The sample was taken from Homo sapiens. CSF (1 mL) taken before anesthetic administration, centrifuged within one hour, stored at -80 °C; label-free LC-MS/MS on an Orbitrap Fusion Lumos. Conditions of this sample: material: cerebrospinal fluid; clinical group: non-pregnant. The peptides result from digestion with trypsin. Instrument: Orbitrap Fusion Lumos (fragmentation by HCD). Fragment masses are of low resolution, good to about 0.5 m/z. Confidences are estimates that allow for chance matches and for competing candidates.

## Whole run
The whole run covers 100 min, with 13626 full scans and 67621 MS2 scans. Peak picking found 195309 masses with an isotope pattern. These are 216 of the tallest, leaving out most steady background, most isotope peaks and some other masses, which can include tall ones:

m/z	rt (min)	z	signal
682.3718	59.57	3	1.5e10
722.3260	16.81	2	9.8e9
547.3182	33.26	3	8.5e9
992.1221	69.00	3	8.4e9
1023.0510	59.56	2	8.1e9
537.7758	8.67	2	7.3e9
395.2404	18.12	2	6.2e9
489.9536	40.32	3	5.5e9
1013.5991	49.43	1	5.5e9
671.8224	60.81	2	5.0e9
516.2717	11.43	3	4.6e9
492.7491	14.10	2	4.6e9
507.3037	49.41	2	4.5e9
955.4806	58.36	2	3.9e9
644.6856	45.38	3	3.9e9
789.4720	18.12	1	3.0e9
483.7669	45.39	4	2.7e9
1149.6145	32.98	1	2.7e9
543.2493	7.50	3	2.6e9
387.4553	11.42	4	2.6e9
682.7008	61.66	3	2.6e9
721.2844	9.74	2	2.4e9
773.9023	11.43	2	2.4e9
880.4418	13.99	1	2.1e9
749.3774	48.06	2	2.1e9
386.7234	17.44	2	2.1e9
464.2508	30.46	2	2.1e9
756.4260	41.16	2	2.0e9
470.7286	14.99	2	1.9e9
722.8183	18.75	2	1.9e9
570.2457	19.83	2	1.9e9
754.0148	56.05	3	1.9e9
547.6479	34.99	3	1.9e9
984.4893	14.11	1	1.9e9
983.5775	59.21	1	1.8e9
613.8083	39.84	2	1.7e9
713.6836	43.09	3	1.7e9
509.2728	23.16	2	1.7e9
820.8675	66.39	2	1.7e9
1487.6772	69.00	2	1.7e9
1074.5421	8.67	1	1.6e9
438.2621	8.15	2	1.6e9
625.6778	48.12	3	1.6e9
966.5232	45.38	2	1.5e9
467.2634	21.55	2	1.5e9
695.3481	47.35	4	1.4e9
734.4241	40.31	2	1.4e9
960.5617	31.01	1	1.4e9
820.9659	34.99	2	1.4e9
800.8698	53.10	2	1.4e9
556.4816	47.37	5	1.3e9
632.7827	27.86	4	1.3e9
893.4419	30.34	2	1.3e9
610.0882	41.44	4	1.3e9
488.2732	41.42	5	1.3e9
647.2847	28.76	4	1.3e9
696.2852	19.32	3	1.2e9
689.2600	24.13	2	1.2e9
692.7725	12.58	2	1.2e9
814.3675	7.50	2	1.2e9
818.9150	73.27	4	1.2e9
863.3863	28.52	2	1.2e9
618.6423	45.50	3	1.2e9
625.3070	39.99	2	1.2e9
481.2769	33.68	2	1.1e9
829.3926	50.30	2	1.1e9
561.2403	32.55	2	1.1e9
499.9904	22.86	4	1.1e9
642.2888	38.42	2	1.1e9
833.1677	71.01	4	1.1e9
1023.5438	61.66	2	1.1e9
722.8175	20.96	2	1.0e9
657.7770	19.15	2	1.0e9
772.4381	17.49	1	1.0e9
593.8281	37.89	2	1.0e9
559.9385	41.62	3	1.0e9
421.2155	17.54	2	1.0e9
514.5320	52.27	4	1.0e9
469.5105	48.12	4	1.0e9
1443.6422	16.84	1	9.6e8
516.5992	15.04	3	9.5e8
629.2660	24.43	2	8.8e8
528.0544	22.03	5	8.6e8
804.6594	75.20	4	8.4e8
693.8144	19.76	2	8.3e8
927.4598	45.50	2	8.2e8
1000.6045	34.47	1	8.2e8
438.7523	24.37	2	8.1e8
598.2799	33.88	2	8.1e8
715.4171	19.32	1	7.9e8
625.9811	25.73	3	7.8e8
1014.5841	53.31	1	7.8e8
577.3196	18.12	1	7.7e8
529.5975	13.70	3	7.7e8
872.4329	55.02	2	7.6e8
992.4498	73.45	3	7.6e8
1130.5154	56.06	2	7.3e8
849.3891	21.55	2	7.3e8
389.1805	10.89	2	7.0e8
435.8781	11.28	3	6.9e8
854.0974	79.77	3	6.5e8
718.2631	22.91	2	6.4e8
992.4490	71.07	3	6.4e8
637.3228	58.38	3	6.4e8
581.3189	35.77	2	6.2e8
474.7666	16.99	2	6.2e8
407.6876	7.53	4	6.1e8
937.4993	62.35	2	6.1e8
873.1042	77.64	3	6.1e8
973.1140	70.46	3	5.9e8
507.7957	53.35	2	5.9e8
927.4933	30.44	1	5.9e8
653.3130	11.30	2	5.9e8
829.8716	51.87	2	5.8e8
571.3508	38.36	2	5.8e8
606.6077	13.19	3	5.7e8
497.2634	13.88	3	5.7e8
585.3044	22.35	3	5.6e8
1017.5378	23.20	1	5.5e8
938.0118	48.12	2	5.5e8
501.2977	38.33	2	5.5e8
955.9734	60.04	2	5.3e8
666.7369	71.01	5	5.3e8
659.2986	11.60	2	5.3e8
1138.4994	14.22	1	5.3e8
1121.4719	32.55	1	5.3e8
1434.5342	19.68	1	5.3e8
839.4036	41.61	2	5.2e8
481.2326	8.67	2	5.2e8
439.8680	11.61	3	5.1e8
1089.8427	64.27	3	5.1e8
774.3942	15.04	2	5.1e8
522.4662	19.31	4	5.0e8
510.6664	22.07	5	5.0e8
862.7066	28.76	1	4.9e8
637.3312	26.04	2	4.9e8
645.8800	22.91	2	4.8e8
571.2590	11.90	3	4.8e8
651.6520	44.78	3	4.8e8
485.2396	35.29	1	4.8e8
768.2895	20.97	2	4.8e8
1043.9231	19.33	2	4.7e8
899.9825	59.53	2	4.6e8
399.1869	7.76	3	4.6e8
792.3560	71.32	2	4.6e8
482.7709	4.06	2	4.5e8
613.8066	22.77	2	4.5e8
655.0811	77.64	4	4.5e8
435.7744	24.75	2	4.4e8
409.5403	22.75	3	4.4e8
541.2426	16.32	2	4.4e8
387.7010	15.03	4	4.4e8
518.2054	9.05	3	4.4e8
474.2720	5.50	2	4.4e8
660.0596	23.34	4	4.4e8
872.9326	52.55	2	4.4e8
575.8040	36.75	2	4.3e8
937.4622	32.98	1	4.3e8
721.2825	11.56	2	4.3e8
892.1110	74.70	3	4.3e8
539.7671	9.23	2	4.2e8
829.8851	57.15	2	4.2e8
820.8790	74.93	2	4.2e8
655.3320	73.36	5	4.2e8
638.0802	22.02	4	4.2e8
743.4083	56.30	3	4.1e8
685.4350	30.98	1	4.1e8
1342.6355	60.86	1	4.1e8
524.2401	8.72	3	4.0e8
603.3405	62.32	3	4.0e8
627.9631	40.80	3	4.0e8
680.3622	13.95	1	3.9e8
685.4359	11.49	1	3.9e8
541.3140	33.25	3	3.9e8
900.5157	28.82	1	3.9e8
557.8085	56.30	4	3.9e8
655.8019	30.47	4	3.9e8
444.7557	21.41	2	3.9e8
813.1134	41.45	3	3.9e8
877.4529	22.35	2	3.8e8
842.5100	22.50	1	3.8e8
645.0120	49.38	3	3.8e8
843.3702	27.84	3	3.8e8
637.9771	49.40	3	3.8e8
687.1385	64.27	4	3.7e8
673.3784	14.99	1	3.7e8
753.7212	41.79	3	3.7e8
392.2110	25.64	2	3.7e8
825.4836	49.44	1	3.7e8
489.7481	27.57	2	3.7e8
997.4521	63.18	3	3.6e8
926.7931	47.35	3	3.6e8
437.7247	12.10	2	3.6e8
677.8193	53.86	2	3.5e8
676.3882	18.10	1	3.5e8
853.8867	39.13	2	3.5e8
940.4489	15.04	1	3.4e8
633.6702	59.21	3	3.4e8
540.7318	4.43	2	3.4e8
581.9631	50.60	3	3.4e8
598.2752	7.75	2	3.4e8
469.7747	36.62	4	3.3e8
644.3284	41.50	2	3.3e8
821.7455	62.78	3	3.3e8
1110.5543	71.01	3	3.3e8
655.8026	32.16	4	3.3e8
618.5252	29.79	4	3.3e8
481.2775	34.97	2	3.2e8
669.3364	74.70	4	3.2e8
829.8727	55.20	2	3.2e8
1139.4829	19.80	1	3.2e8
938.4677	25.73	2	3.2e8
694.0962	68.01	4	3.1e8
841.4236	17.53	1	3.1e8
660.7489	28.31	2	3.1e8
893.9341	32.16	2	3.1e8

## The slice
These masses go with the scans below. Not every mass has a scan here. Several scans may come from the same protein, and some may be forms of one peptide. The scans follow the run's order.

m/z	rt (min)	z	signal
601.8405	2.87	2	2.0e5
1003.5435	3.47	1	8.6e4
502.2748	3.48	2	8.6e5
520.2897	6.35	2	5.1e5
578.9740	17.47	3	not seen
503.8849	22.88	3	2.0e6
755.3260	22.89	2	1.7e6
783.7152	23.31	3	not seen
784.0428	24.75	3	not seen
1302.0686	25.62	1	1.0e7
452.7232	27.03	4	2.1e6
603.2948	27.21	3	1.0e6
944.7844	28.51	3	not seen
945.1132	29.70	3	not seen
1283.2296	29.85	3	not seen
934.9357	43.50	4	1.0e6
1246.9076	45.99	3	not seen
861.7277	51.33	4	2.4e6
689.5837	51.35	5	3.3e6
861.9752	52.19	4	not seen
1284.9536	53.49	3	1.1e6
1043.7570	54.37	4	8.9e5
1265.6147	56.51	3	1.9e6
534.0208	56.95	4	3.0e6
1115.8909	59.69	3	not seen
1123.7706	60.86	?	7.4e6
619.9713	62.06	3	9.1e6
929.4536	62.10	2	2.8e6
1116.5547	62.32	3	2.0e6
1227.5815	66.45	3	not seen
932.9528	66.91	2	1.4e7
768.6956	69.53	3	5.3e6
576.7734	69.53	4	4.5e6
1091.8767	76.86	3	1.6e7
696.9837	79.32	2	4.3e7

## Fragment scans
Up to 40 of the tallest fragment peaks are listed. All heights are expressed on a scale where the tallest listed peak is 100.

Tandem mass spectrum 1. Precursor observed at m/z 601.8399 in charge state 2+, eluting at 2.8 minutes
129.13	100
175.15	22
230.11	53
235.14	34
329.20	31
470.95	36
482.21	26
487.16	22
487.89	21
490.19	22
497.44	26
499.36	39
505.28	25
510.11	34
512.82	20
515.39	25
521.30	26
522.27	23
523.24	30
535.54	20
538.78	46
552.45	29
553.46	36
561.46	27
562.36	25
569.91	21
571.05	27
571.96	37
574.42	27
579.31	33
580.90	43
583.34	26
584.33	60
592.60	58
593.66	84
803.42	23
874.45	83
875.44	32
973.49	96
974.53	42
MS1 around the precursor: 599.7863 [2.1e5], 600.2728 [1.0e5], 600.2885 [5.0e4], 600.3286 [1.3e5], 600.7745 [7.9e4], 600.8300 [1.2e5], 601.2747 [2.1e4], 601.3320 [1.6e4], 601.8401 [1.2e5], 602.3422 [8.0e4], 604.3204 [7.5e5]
Call: TKVAVDENKAK (0.90)
Protein: Augurin (ECRG4, Q9H1Z8)
Fragment annotation:
- 129.13: y_1-H2O
- 230.11: b_2
- 329.20: b_3
- 482.21: b_5-NH3
- 487.16: y_9++
- 499.36: b_5
- 592.60: precursor-H2O++
- 803.42: y_7
- 874.45: y_8
- 875.44: y_8 iso1
- 973.49: y_9
- 974.53: y_9 iso1

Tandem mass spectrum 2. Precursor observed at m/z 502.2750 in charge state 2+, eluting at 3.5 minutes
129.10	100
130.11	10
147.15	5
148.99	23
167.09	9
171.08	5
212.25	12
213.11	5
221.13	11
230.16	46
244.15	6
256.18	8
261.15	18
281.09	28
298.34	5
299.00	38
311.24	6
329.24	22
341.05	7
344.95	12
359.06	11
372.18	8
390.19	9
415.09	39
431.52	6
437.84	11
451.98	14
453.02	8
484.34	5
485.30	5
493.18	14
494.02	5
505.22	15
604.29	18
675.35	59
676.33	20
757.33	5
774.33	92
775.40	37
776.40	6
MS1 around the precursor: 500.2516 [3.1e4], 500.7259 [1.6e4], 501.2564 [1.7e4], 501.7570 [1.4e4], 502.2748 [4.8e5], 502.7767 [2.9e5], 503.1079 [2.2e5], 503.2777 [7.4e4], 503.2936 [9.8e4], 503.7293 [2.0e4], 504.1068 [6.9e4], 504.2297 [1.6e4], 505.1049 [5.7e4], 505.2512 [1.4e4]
Compared with scan 1, the neutral mass is about 199.13 Da lighter. Shared peaks include that scan's b_2 and b_3. Shifted by that mass: scan 1's y_7 to 604.29 (y_5 here), y_8 to 675.35 (y_6 here), y_9 to 774.33 (y_7 here).
Call: TKVAVDENK (0.99)
Protein: Augurin (ECRG4, Q9H1Z8)
Fragment annotation:
- 129.10: y_1-H2O
- 147.15: y_1
- 212.25: b_2-H2O
- 230.16: b_2
- 261.15: y_2
- 311.24: b_3-H2O
- 329.24: b_3
- 390.19: y_3
- 451.98: y_8++
- 493.18: precursor-H2O++
- 505.22: y_4
- 604.29: y_5
- 675.35: y_6
- 676.33: y_6 iso1
- 757.33: y_7-NH3
- 774.33: y_7
- 775.40: y_7 iso1

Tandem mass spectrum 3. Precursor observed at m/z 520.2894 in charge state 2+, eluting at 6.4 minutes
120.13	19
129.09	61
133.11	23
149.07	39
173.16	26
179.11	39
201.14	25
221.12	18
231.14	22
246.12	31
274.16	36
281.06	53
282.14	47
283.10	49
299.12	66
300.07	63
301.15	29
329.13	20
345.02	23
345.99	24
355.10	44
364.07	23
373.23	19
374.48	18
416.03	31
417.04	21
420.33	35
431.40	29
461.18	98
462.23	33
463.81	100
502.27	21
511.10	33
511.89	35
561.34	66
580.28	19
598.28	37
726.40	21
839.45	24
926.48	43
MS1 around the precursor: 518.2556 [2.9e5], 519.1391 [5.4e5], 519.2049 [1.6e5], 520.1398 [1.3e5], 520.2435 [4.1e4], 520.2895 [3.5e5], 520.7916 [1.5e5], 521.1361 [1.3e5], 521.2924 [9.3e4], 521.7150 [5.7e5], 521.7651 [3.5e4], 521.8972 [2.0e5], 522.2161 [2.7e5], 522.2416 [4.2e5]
Call: ISLKHPGKC[Carbamidomethyl] (0.99)
Protein: Serine protease inhibitor Kazal-type 6 (SPINK6, Q6UWN8)
Fragment annotation:
- 173.16: a_2
- 179.11: y_1
- 201.14: b_2
- 231.14: y_4++
- 364.07: y_3
- 420.33: y_7++
- 431.40: b_8++
- 461.18: y_4
- 462.23: y_4 iso1
- 463.81: y_8++
- 511.10: precursor-H2O++
- 561.34: b_5-H2O
- 580.28: y_5-H2O
- 598.28: y_5
- 726.40: y_6
- 839.45: y_7
- 926.48: y_8

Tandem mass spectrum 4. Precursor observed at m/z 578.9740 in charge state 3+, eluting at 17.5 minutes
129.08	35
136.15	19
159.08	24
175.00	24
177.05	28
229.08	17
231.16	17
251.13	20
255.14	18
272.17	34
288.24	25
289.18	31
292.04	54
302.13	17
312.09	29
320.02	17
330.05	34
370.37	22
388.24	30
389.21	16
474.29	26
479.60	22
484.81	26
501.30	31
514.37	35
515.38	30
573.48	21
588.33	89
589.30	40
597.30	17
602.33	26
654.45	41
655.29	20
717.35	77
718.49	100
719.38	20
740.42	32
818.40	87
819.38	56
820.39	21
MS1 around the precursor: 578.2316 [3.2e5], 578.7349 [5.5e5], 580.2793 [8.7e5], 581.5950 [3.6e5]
Call: WLKNGYAYHKGELR (0.99)
Protein: Contactin-1 (CNTN1, Q12860)
Fragment annotation:
- 136.15: immonium Y
- 159.08: immonium W
- 175.00: y_1
- 272.17: a_2
- 288.24: y_2
- 370.37: y_6++
- 474.29: y_4
- 479.60: y_12+++
- 597.30: y_10++
- 602.33: y_5
- 654.45: y_11++
- 718.49: y_12++

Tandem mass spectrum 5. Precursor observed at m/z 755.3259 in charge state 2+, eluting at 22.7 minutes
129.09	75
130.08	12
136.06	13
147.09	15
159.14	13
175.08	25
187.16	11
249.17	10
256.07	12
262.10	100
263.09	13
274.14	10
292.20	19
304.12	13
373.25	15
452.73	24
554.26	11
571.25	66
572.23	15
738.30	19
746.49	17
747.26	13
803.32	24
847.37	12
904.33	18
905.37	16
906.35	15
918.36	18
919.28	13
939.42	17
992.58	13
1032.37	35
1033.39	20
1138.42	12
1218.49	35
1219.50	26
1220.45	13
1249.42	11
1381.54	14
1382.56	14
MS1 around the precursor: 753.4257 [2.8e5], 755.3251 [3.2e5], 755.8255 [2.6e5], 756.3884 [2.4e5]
Call: KYWNDCEPPDSR (0.99)
Protein: Histidine-rich glycoprotein (HRG, P04196)
Fragment annotation:
- 136.06: immonium Y
- 159.14: immonium W
- 175.08: y_1
- 262.10: y_2
- 274.14: b_2-H2O
- 292.20: b_2
- 554.26: y_5-NH3
- 571.25: y_5
- 572.23: y_5 iso1
- 746.49: precursor-H2O++
- 803.32: y_7
- 918.36: y_8
- 919.28: y_8 iso1
- 939.42: b_7
- 1032.37: y_9
- 1033.39: y_9 iso1
- 1218.49: y_10
- 1219.50: y_10 iso1
- 1381.54: y_11
- 1382.56: y_11 iso1

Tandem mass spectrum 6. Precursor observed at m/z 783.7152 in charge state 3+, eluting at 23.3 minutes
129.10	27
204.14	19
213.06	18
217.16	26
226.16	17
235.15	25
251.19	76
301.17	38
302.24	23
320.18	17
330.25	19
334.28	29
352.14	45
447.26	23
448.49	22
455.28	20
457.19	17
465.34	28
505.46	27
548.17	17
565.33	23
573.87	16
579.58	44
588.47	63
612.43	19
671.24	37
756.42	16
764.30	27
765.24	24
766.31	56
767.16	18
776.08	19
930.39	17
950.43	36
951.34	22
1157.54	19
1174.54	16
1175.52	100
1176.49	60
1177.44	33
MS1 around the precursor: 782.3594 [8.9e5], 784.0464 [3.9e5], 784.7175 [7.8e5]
Call: HPLKPDNQPFPQSVSESC[Carbamidomethyl]PGK (0.90)
Protein: Histidine-rich glycoprotein (HRG, P04196)
Fragment annotation:
- 129.10: y_1-H2O
- 204.14: y_2
- 217.16: b_2-H2O
- 235.15: b_2
- 301.17: y_3
- 320.18: a_3
- 330.25: b_3-H2O or y_6-H2O++
- 548.17: y_5
- 588.47: y_11++
- 764.30: y_7
- 930.39: b_8
- 950.43: y_9
- 951.34: y_9 iso1
- 1157.54: y_11-H2O or b_10-NH3
- 1174.54: b_10
- 1175.52: y_11
- 1176.49: y_11 iso1

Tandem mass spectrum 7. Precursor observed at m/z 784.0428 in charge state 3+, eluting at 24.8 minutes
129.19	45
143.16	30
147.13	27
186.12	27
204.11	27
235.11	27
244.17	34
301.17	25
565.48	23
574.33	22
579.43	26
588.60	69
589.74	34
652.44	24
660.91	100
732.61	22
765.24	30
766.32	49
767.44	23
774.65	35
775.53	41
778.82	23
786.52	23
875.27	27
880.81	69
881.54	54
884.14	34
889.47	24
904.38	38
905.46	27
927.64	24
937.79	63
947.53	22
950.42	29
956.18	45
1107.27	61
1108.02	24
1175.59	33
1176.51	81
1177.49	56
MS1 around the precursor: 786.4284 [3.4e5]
Against scan 6, the neutral mass is about 0.98 Da heavier. Shared peaks include that scan's b_2, y_2, y_3 and y_9.
Call: HPLKPDNQPFPQ[Deamidated]SVSESC[Carbamidomethyl]PGK (0.75); alternatively HPLKPDNQ[Deamidated]PFPQSVSESC[Carbamidomethyl]PGK (0.10); alternatively HPLKPDN[Deamidated]QPFPQSVSESC[Carbamidomethyl]PGK (0.10)
Same sequence; the site is what is uncertain.
Protein: Histidine-rich glycoprotein (HRG, P04196)
Fragment annotation, assuming the first:
- 129.19: y_1-H2O
- 147.13: y_1
- 186.12: y_2-H2O
- 204.11: y_2
- 235.11: b_2
- 301.17: y_3
- 774.65: y_14++
- 889.47: y_16++
- 937.79: y_17++
- 950.42: y_9
- 1107.27: y_20++
- 1176.51: y_11
- 1177.49: y_11 iso1

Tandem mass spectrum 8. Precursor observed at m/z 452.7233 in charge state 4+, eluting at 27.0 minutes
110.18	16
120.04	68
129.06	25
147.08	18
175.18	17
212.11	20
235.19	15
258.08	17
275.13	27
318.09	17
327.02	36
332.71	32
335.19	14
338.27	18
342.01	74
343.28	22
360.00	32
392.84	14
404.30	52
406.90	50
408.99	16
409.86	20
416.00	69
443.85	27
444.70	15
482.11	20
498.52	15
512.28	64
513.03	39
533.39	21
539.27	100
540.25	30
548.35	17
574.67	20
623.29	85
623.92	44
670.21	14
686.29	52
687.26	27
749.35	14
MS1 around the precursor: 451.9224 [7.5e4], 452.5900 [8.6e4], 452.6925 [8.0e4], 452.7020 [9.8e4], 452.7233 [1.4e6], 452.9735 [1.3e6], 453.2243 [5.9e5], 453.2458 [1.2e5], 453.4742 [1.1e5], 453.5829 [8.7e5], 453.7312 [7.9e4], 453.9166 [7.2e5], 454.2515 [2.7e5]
Call: HHFPRHPNVFGFC[Carbamidomethyl]R (0.99)
Protein: Histidine-rich glycoprotein (HRG, P04196)
Fragment annotation:
- 110.18: immonium H
- 120.04: immonium F
- 175.18: y_1
- 275.13: b_2
- 318.09: y_2-NH3
- 335.19: y_2
- 338.27: b_5++
- 342.01: b_8+++
- 406.90: b_6++
- 482.11: y_3
- 512.28: b_8++ or y_12+++
- 539.27: y_4
- 540.25: y_4 iso1
- 686.29: y_5
- 687.26: y_5 iso1

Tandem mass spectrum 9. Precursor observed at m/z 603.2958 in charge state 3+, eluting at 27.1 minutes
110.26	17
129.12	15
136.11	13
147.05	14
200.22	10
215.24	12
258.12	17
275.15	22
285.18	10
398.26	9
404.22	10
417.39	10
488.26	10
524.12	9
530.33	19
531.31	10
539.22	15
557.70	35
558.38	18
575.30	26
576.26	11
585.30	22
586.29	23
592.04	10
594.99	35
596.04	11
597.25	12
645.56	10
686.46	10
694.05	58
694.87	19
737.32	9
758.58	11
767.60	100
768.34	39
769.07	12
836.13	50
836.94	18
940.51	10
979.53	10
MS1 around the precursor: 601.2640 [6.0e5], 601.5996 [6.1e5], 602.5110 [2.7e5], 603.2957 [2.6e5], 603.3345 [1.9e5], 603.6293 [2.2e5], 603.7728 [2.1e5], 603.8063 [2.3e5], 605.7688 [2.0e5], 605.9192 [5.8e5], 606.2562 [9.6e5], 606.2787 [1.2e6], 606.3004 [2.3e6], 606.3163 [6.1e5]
Same neutral mass as scan 8, at another charge and at about the same time. Shared peaks include scan 8's b_2, y_4 and y_5.
Call: HHFPRHPNVFGFC[Carbamidomethyl]R (0.99)
Protein: Histidine-rich glycoprotein (HRG, P04196)
Fragment annotation:
- 275.15: b_2
- 404.22: b_3-H2O
- 539.22: y_4
- 557.70: y_13+++
- 645.56: y_10++
- 686.46: y_5
- 694.05: y_11++
- 737.32: b_12++
- 767.60: y_12++
- 768.34: y_6-NH3
- 836.13: y_13++

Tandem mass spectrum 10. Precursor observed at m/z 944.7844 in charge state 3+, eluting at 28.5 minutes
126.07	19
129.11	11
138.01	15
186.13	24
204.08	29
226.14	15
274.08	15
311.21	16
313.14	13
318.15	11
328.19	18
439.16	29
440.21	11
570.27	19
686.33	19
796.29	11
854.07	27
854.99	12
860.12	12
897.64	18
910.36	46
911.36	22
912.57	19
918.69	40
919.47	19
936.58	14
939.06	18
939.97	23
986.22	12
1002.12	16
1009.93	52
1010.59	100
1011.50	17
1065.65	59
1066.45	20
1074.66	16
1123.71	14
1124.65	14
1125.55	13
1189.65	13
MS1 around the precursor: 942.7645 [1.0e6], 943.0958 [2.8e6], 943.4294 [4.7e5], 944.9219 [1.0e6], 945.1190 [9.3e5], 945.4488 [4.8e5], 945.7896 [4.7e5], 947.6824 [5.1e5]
Call: QAQQMVQPQSPVAVSQSKPGC[Carbamidomethyl]YDNGK (0.90)
Protein: Fibronectin (FN1, P02751)
Fragment annotation:
- 129.11: y_1-H2O
- 186.13: y_2-H2O
- 204.08: y_2
- 311.21: b_3-NH3
- 318.15: y_3
- 328.19: b_3
- 439.16: b_4-NH3
- 440.21: b_4-NH3 iso1
- 570.27: b_5-NH3
- 686.33: b_6
- 854.07: y_16++
- 897.64: y_17++
- 910.36: y_8
- 939.06: precursor-H2O+++
- 1009.93: y_19++
- 1010.59: b_19++
- 1123.71: y_21++

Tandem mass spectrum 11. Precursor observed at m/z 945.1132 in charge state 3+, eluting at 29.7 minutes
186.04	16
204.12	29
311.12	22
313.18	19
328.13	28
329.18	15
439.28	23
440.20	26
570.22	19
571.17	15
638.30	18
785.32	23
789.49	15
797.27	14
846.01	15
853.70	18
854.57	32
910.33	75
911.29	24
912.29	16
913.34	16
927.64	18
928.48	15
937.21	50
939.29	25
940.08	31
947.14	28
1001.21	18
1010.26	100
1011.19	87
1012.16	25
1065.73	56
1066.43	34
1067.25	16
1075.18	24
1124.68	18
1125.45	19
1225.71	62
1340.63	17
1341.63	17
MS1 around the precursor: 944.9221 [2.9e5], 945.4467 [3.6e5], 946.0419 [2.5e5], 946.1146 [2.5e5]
Call: Q[Deamidated]AQQMVQPQSPVAVSQSKPGC[Carbamidomethyl]YDNGK (0.35); alternatively QAQQ[Deamidated]MVQPQSPVAVSQSKPGC[Carbamidomethyl]YDNGK (0.25); alternatively QAQ[Deamidated]QMVQPQSPVAVSQSKPGC[Carbamidomethyl]YDNGK (0.20); alternatively none of these (0.20)
Same sequence; the site is what is uncertain.
Protein: Fibronectin (FN1, P02751)
Fragment annotation, assuming the first:
- 186.04: y_2-H2O
- 204.12: y_2
- 311.12: b_3-H2O
- 439.28: b_4-H2O
- 440.20: b_4-NH3
- 570.22: b_5-H2O
- 797.27: b_7-H2O
- 846.01: b_16-H2O++
- 853.70: y_16++
- 910.33: y_8
- 911.29: y_8 iso1
- 939.29: precursor-H2O+++
- 1010.26: y_19++
- 1125.45: y_10
- 1340.63: y_12
- 1341.63: y_12 iso1

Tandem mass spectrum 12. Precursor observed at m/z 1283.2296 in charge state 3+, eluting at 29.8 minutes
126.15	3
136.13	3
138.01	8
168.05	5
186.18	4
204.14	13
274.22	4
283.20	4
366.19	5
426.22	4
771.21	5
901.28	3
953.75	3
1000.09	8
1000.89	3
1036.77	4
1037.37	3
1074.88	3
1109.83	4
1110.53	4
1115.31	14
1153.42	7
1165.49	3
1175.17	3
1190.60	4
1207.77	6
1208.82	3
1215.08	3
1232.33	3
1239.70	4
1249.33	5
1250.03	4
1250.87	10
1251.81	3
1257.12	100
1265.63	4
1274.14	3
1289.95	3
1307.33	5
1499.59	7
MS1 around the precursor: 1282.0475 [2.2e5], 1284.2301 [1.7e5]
Call: not identified

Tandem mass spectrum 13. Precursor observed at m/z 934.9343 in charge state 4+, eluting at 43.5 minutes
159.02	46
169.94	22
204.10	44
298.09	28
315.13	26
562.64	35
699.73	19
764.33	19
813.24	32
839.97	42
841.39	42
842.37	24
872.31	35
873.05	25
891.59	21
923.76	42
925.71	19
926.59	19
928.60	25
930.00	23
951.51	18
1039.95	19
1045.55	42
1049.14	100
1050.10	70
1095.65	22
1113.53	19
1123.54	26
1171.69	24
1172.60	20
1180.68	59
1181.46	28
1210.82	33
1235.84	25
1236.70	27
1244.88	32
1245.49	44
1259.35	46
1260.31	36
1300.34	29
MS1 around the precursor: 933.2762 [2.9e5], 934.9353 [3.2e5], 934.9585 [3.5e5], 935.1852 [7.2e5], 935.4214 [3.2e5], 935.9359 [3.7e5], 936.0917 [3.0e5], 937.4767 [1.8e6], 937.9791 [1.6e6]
Call: DHSHGPPLPQGPPPLLPMSC[Carbamidomethyl]SSC[Carbamidomethyl]QHATFGTNGAQR (0.60); alternatively none of these (0.40)
Protein: Histidine-rich glycoprotein (HRG, P04196), if the peptide is right
Fragment annotation:
- 562.64: b_11++
- 699.73: y_19+++
- 764.33: b_15++ or b_22+++
- 839.97: y_23+++
- 841.39: b_8
- 842.37: b_8 iso1
- 872.31: y_24+++
- 891.59: y_16++
- 951.51: y_9
- 1039.95: y_19-H2O++
- 1049.14: y_19++
- 1123.54: b_11
- 1210.82: y_22++
- 1259.35: y_23++

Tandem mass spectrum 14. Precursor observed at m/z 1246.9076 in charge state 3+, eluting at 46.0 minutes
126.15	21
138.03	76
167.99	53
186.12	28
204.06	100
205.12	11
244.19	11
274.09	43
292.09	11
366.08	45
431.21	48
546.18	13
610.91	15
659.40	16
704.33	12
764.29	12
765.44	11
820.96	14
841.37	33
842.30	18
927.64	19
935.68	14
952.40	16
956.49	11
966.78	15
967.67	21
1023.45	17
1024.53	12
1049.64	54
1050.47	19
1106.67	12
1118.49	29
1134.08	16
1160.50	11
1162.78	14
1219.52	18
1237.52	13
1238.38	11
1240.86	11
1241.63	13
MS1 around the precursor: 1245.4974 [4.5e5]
Call: DHSHGPPLPQGPPPLLPMSC[Carbamidomethyl]SSC[Carbamidomethyl]QHATFGTN[Deamidated]GAQR at M+1 (0.90)
Protein: Histidine-rich glycoprotein (HRG, P04196)
Fragment annotation:
- 274.09: y_5++
- 431.21: y_4
- 546.18: y_5
- 610.91: b_12++
- 659.40: b_13++
- 704.33: y_7
- 764.29: b_22+++ or b_15++
- 820.96: b_16++
- 841.37: b_8
- 842.30: b_8 iso1
- 952.40: y_9
- 966.78: y_27+++
- 1023.45: y_10
- 1024.53: y_10 iso1
- 1049.64: y_19++
- 1160.50: y_11
- 1162.78: y_21++ or y_33+++
- 1240.86: precursor-H2O+++

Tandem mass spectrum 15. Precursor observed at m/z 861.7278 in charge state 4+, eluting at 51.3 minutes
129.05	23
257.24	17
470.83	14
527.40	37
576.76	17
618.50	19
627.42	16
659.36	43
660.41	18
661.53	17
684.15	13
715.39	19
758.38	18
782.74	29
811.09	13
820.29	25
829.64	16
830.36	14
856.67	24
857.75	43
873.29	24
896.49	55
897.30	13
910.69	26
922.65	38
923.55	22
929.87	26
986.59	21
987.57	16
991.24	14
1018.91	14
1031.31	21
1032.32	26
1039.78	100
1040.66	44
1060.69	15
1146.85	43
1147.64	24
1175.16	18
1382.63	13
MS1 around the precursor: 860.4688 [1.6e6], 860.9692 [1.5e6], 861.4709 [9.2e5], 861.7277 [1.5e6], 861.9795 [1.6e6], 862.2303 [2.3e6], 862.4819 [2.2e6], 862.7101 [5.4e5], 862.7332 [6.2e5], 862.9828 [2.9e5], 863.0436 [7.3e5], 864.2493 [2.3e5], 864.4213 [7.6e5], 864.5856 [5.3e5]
Call: KKTDELPQLVTLPHPNLHGPEILDVPSTVQK (0.99)
Protein: Fibronectin (FN1, P02751)
Fragment annotation:
- 129.05: y_1-H2O or b_2++
- 257.24: b_2
- 470.83: b_8++
- 527.40: b_9++
- 576.76: b_10++
- 627.42: b_11++
- 659.36: y_6
- 660.41: y_6 iso1
- 684.15: b_12++
- 715.39: b_6
- 758.38: y_7
- 782.74: b_21+++
- 820.29: b_22+++
- 873.29: y_8
- 896.49: b_24+++
- 910.69: y_25+++
- 922.65: y_17++
- 986.59: y_9
- 987.57: y_9 iso1
- 991.24: y_18++
- 1039.78: y_19++
- 1146.85: y_21++
- 1382.63: y_13

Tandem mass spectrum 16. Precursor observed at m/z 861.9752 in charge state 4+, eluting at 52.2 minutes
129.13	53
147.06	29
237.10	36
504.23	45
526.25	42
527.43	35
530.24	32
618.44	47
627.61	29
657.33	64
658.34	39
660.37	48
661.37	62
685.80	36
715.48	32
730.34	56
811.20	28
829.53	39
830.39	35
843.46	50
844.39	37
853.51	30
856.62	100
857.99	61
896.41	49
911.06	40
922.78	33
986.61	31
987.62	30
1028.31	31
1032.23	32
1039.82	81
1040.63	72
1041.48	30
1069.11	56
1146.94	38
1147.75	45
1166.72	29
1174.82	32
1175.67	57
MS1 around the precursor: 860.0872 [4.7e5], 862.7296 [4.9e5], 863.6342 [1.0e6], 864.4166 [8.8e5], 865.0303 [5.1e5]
Relative to scan 15, the neutral mass is about 0.99 Da heavier. Shared peaks include that scan's b_6, b_11++, b_24+++, y_19++, y_21++ and y_25+++.
Call: KKTDELPQLVTLPHPNLHGPEILDVPSTVQ[Deamidated]K (0.80); alternatively none of these (0.20)
Protein: Fibronectin (FN1, P02751), if the peptide is right
Fragment annotation:
- 129.13: y_1-H2O or b_2++
- 147.06: y_1
- 237.10: b_4++
- 627.61: b_11++
- 660.37: y_6
- 661.37: y_18+++
- 715.48: b_6
- 896.41: b_24+++
- 911.06: y_25+++
- 1039.82: y_19++
- 1146.94: y_21++

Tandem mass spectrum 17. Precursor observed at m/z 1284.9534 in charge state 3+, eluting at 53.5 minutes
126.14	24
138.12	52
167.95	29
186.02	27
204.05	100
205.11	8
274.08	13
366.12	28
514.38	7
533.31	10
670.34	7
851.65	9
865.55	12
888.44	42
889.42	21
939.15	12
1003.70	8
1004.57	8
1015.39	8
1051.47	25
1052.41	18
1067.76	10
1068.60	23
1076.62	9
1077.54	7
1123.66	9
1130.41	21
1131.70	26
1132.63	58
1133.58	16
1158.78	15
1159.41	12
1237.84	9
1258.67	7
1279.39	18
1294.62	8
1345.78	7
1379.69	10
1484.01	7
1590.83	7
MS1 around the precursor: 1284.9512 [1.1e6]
Call: RYGHGVSEEDKGFGPIFEEQPINTIYPEESLEGK at M+1 (0.85); alternatively none of these (0.15)
Protein: Contactin-1 (CNTN1, Q12860)
Fragment annotation:
- 204.05: y_2
- 514.38: b_4
- 533.31: y_5
- 670.34: b_6
- 865.55: b_16++
- 888.44: y_8
- 889.42: y_8 iso1
- 939.15: b_17++
- 1003.70: b_18++
- 1015.39: b_9
- 1051.47: y_9
- 1052.41: y_9 iso1
- 1067.76: b_19++
- 1130.41: b_10
- 1159.41: y_31+++
- 1258.67: b_11
- 1379.69: y_12
- 1484.01: y_26++

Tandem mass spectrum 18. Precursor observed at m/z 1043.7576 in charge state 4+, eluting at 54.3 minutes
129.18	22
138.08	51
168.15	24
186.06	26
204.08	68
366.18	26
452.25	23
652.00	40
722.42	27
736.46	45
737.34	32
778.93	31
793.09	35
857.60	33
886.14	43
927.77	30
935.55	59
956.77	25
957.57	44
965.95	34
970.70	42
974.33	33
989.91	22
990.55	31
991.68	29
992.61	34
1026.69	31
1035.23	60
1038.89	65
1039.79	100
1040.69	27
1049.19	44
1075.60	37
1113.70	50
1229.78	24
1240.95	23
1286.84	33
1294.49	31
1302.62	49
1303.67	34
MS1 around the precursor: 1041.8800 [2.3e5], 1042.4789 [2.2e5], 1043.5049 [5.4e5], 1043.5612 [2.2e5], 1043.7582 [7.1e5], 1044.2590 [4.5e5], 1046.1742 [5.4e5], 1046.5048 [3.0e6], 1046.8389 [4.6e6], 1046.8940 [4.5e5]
Call: NTVHDQEHIMEHLEGVINKPEAEMSPQELQLHYFK at M+1 (0.85); alternatively none of these (0.15)
Protein: Multiple coagulation factor deficiency protein 2 (MCFD2, Q8NI22)
Fragment annotation:
- 129.18: y_1-H2O
- 452.25: b_4
- 652.00: y_10++
- 736.46: b_12++
- 793.09: b_13++
- 857.60: b_14++
- 886.14: b_15++
- 935.55: b_16++
- 989.91: y_25+++ or b_26+++
- 1049.19: b_18++
- 1229.78: y_21++
- 1240.95: y_31+++
- 1294.49: y_22++
- 1302.62: y_10
- 1303.67: y_10 iso1

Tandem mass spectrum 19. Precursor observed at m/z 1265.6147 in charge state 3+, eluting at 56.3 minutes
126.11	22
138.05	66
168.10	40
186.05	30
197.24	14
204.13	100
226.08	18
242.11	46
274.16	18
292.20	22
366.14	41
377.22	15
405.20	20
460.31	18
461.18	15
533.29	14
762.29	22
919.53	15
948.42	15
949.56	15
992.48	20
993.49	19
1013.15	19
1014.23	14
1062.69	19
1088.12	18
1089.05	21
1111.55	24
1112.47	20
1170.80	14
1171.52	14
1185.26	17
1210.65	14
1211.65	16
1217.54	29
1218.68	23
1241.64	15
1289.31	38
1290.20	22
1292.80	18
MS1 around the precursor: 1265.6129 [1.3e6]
Call: AAVYQPQPHPQPPPYGHC[Carbamidomethyl]VTDSGVVYSVGMQWLK at M+1 (0.90)
Protein: Fibronectin (FN1, P02751)
Fragment annotation:
- 242.11: b_3
- 377.22: a_4
- 405.20: b_4
- 533.29: b_5
- 762.29: y_6
- 948.42: y_8
- 992.48: b_9
- 1088.12: y_29+++
- 1111.55: y_9
- 1112.47: y_9 iso1
- 1171.52: b_21++
- 1185.26: y_31+++
- 1210.65: y_10
- 1217.54: b_11
- 1218.68: b_11 iso1
- 1241.64: y_33+++
- 1289.31: y_23++
- 1292.80: b_24++

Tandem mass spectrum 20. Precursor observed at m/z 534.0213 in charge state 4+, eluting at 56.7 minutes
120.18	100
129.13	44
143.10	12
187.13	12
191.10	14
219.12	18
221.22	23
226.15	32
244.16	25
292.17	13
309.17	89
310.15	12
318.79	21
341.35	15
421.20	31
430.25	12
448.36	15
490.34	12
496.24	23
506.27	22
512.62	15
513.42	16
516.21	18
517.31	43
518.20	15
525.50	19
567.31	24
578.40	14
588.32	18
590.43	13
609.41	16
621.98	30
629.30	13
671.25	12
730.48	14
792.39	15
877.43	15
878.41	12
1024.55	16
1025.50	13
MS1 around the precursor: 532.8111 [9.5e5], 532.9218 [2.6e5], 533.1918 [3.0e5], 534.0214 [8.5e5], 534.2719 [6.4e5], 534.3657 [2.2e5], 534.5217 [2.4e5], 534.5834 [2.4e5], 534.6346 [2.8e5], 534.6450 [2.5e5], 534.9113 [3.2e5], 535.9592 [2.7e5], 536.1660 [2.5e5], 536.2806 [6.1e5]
Call: FKSGFPQVSMFFTHTFPK (0.99)
Protein: Histidine-rich glycoprotein (HRG, P04196)
Fragment annotation:
- 120.18: immonium F
- 129.13: y_1-H2O
- 226.15: y_2-H2O
- 244.16: y_2
- 567.31: b_5
- 578.40: y_9++
- 621.98: y_10++
- 629.30: y_5
- 671.25: y_11++
- 730.48: y_6
- 792.39: b_7
- 877.43: y_7
- 1024.55: y_8
- 1025.50: y_8 iso1

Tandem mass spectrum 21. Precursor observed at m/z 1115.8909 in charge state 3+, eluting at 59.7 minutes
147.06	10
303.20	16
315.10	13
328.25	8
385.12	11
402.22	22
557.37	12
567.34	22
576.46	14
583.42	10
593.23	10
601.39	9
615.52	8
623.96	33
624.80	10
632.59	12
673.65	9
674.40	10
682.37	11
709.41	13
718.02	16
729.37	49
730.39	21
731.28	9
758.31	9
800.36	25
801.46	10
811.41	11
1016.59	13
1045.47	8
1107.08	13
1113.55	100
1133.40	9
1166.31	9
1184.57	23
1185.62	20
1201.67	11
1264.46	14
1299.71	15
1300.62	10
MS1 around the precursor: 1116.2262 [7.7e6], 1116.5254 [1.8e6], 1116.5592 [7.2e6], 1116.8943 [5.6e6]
Call: AFNNKGDGPYSLVAVINSAQDAPSEAPTEVGVK (0.90)
Protein: Contactin-1 (CNTN1, Q12860)
Fragment annotation:
- 147.06: y_1
- 303.20: y_3
- 315.10: b_3-H2O
- 385.12: y_4-NH3
- 402.22: y_4
- 557.37: y_11++ or b_5-H2O
- 576.46: b_11++
- 623.96: b_12-H2O++
- 682.37: b_13++
- 718.02: b_14++
- 729.37: y_7
- 730.39: y_7 iso1
- 800.36: y_8
- 801.46: y_8 iso1
- 1016.59: y_10
- 1113.55: y_11
- 1184.57: y_12
- 1185.62: y_12 iso1
- 1264.46: b_12
- 1299.71: y_13
- 1300.62: y_13 iso1

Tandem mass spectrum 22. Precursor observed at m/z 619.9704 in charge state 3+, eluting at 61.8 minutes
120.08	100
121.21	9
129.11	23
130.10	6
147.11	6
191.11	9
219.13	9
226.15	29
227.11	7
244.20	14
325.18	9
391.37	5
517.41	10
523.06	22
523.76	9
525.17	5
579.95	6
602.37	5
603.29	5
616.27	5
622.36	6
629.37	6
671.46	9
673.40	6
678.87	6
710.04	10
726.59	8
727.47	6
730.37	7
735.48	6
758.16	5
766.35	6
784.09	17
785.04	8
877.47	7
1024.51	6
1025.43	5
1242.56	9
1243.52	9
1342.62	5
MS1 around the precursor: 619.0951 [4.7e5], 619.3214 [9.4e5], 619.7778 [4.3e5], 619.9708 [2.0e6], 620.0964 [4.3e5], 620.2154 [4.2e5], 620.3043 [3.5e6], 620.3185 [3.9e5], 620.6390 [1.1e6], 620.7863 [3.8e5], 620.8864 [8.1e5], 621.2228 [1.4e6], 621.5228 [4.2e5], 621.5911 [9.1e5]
Against scan 20, this peptide measures about 275.17 Da lighter. Recurring here: scan 20's y_2, y_5, y_6, y_7, y_8 and y_11++.
Call: SGFPQVSMFFTHTFPK (0.99)
Protein: Histidine-rich glycoprotein (HRG, P04196)
Fragment annotation:
- 120.08: immonium F
- 129.11: y_1-H2O
- 147.11: y_1
- 226.15: y_2-H2O
- 244.20: y_2
- 391.37: y_3
- 523.06: y_13+++
- 616.27: b_6
- 629.37: y_5
- 671.46: y_11++
- 726.59: y_12-H2O++
- 730.37: y_6
- 735.48: y_12++
- 784.09: y_13++
- 877.47: y_7
- 1024.51: y_8
- 1242.56: y_10
- 1243.52: y_10 iso1

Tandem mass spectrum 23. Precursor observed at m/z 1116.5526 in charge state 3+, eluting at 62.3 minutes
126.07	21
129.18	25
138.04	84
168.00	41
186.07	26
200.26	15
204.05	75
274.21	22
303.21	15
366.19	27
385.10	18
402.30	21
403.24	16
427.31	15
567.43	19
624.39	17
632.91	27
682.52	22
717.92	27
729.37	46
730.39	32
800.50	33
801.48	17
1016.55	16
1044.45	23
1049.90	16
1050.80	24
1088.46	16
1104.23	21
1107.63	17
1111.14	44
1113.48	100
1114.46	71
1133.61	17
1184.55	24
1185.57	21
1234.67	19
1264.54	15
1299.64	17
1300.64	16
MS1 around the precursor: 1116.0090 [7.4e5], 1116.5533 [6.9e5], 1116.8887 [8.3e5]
Call: AFNNKGDGPYSLVAVINSAQ[Deamidated]DAPSEAPTEVGVK at M+1 (0.85); alternatively none of these (0.15)
Protein: Contactin-1 (CNTN1, Q12860)
Fragment annotation:
- 303.21: y_3
- 402.30: y_4
- 632.91: b_12++
- 682.52: b_13++
- 717.92: b_14++
- 729.37: y_7
- 800.50: y_8
- 801.48: y_8 iso1
- 1016.55: y_10
- 1113.48: y_11
- 1114.46: y_11 iso1
- 1184.55: y_12
- 1185.57: y_12 iso1
- 1264.54: b_12
- 1299.64: y_13

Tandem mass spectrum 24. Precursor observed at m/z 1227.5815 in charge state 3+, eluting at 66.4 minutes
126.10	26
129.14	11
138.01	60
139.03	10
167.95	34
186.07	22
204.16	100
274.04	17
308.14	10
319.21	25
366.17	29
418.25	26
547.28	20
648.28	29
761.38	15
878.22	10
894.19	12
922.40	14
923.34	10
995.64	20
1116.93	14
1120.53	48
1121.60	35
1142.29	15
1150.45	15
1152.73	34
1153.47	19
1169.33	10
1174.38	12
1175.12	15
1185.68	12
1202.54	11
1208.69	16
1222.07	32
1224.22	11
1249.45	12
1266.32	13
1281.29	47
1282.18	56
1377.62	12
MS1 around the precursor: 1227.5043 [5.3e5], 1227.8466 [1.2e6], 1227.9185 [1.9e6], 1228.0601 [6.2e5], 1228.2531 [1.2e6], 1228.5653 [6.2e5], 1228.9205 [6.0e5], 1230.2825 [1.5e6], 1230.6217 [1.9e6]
Call: GTVC[Carbamidomethyl]FYGHLDVQPADRGDGWLTDPYVLTEVDGK (0.90)
Protein: Beta-Ala-His dipeptidase (CNDP1, Q96KN2)
Fragment annotation:
- 129.14: y_1-H2O
- 186.07: y_2-H2O
- 204.16: y_2
- 319.21: y_3
- 418.25: y_4
- 547.28: y_5
- 648.28: y_6
- 761.38: y_7
- 922.40: b_8
- 923.34: b_8 iso1
- 1116.93: b_20++
- 1120.53: y_10
- 1121.60: y_10 iso1
- 1150.45: b_10
- 1152.73: y_21++
- 1175.12: y_31+++
- 1208.69: y_32+++
- 1249.45: b_11
- 1266.32: y_23++
- 1281.29: b_23++
- 1377.62: b_12

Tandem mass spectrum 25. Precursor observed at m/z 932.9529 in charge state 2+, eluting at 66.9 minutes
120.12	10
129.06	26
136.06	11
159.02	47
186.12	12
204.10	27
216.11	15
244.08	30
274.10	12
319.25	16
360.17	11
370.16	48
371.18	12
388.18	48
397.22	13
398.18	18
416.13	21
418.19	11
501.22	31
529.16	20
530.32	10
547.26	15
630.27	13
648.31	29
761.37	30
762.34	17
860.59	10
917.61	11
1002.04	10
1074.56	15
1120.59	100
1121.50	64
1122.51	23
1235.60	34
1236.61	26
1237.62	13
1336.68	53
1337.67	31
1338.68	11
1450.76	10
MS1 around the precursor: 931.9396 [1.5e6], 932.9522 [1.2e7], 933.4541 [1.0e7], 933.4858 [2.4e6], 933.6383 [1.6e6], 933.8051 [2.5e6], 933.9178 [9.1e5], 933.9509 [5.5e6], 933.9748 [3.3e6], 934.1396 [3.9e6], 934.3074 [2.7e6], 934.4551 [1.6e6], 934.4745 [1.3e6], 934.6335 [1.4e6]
Compared with scan 24, this peptide measures about 1815.83 Da lighter. The peaks in common include that scan's y_2, y_3, y_4, y_5, y_6, y_7 and y_10.
Call: GDGWLTDPYVLTEVDGK (0.99)
Protein: Beta-Ala-His dipeptidase (CNDP1, Q96KN2)
Fragment annotation:
- 129.06: y_1-H2O
- 136.06: immonium Y
- 159.02: immonium W
- 186.12: y_2-H2O
- 204.10: y_2
- 319.25: y_3
- 388.18: a_4
- 398.18: b_4-H2O
- 416.13: b_4
- 418.19: y_4
- 501.22: a_5
- 529.16: b_5
- 547.26: y_5
- 630.27: b_6
- 648.31: y_6
- 761.37: y_7
- 762.34: y_7 iso1
- 860.59: y_8
- 1120.59: y_10
- 1121.50: y_10 iso1
- 1235.60: y_11
- 1236.61: y_11 iso1
- 1336.68: y_12
- 1337.67: y_12 iso1

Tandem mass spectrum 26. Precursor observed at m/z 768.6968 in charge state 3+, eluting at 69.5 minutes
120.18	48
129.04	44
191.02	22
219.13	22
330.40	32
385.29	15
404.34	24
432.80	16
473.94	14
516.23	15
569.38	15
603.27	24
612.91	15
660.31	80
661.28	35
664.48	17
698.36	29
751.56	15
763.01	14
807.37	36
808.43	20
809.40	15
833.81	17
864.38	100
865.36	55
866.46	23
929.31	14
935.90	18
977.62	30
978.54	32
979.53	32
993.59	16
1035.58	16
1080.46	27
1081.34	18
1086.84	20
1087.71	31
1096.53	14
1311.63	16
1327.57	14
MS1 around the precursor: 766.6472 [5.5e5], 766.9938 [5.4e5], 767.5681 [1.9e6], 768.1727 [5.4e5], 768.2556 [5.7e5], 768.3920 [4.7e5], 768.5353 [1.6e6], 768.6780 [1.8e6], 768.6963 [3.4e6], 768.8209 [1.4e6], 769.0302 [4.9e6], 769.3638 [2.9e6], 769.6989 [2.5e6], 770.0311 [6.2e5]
Call: MSESGFKLLCQCLGFGSGHFR (0.99)
Protein: Fibronectin (FN1, P02751)
Fragment annotation:
- 120.18: immonium F
- 191.02: a_2
- 219.13: b_2
- 404.34: y_7++
- 432.80: y_8++
- 516.23: y_4
- 603.27: y_5
- 612.91: b_11++
- 660.31: y_6
- 661.28: y_6 iso1
- 664.48: b_12++
- 763.01: precursor-H2O+++
- 807.37: y_7
- 808.43: y_7 iso1
- 833.81: y_15++
- 864.38: y_8
- 865.36: y_8 iso1
- 935.90: y_17++
- 977.62: y_9
- 993.59: b_9
- 1080.46: y_10
- 1081.34: y_10 iso1
- 1086.84: y_20++
- 1096.53: b_10
- 1311.63: y_12
- 1327.57: b_12

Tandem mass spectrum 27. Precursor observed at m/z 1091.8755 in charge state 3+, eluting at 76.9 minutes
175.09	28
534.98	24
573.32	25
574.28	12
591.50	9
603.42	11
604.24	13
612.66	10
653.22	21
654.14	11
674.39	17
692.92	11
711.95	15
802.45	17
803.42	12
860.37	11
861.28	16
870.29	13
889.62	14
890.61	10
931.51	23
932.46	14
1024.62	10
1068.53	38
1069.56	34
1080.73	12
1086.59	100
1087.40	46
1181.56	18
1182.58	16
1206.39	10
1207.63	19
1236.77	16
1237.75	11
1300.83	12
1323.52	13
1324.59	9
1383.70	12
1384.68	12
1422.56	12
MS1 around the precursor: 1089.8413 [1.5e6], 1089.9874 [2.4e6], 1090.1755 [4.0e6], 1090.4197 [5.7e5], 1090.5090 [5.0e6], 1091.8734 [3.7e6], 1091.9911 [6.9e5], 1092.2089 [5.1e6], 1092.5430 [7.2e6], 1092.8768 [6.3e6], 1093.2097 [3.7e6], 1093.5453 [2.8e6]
Call: not identified

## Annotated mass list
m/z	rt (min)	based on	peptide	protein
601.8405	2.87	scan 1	TKVAVDENKAK	ECRG4
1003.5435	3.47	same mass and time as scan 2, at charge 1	TKVAVDENK	ECRG4
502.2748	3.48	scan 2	TKVAVDENK	ECRG4
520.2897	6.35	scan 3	ISLKHPGKC[Carbamidomethyl]	SPINK6
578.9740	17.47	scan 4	WLKNGYAYHKGELR	CNTN1
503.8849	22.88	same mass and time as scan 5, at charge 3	KYWNDCEPPDSR	HRG
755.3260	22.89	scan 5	KYWNDCEPPDSR	HRG
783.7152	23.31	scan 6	HPLKPDNQPFPQSVSESC[Carbamidomethyl]PGK	HRG
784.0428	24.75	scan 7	HPLKPDNQPFPQ[Deamidated]SVSESC[Carbamidomethyl]PGK (site uncertain)	HRG
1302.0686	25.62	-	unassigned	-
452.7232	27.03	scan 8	HHFPRHPNVFGFC[Carbamidomethyl]R	HRG
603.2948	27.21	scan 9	HHFPRHPNVFGFC[Carbamidomethyl]R	HRG
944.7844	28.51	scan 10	QAQQMVQPQSPVAVSQSKPGC[Carbamidomethyl]YDNGK	FN1
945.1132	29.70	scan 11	Q[Deamidated]AQQMVQPQSPVAVSQSKPGC[Carbamidomethyl]YDNGK (site uncertain)	FN1
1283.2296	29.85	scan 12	unassigned	-
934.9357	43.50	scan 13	DHSHGPPLPQGPPPLLPMSC[Carbamidomethyl]SSC[Carbamidomethyl]QHATFGTNGAQR (uncertain)	HRG, if the peptide is right
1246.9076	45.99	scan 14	DHSHGPPLPQGPPPLLPMSC[Carbamidomethyl]SSC[Carbamidomethyl]QHATFGTN[Deamidated]GAQR at M+1	HRG
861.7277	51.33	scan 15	KKTDELPQLVTLPHPNLHGPEILDVPSTVQK	FN1
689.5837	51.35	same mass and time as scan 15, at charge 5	KKTDELPQLVTLPHPNLHGPEILDVPSTVQK	FN1
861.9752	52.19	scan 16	KKTDELPQLVTLPHPNLHGPEILDVPSTVQ[Deamidated]K (uncertain)	FN1, if the peptide is right
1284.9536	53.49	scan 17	RYGHGVSEEDKGFGPIFEEQPINTIYPEESLEGK at M+1	CNTN1
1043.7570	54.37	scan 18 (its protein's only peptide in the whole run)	NTVHDQEHIMEHLEGVINKPEAEMSPQELQLHYFK at M+1	MCFD2 (rests on one peptide)
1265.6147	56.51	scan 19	AAVYQPQPHPQPPPYGHC[Carbamidomethyl]VTDSGVVYSVGMQWLK at M+1	FN1
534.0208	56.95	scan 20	FKSGFPQVSMFFTHTFPK	HRG
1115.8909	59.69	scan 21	AFNNKGDGPYSLVAVINSAQDAPSEAPTEVGVK	CNTN1
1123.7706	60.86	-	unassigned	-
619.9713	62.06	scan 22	SGFPQVSMFFTHTFPK	HRG
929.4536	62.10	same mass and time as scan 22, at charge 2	SGFPQVSMFFTHTFPK	HRG
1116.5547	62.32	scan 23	AFNNKGDGPYSLVAVINSAQ[Deamidated]DAPSEAPTEVGVK at M+1	CNTN1
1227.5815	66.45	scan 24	GTVC[Carbamidomethyl]FYGHLDVQPADRGDGWLTDPYVLTEVDGK	CNDP1
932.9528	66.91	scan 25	GDGWLTDPYVLTEVDGK	CNDP1
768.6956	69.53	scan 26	MSESGFKLLCQCLGFGSGHFR	FN1
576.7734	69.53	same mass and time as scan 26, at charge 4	MSESGFKLLCQCLGFGSGHFR	FN1
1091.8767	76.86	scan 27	unassigned	-
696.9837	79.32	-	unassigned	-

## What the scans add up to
- Scans 1 and 2: 2 peptides of Augurin (ECRG4, Q9H1Z8). These scans cover residues 49-59 of its 148 residues.
- Scans 4, 17, 21 and 23: 3 peptides of Contactin-1 (CNTN1, Q12860). These scans cover residues 27-60, 364-377 and 786-818 of its 1018 residues.
- Scans 5, 6, 7, 8, 9, 14, 20 and 22: 6 peptides of Histidine-rich glycoprotein (HRG, P04196). These scans cover residues 84-95, 206-219, 305-339 and 487-525 of its 525 residues. Scan 13 may belong here too.
- Scans 10, 11, 15, 19 and 26: 4 peptides of Fibronectin (FN1, P02751). These scans cover residues 32-57, 291-324, 2080-2110 and 2315-2335 of its 2477 residues. Scan 16 may belong here too.
- Scans 24 and 25: 2 peptides of Beta-Ala-His dipeptidase (CNDP1, Q96KN2). These scans cover residues 125-157 of its 507 residues.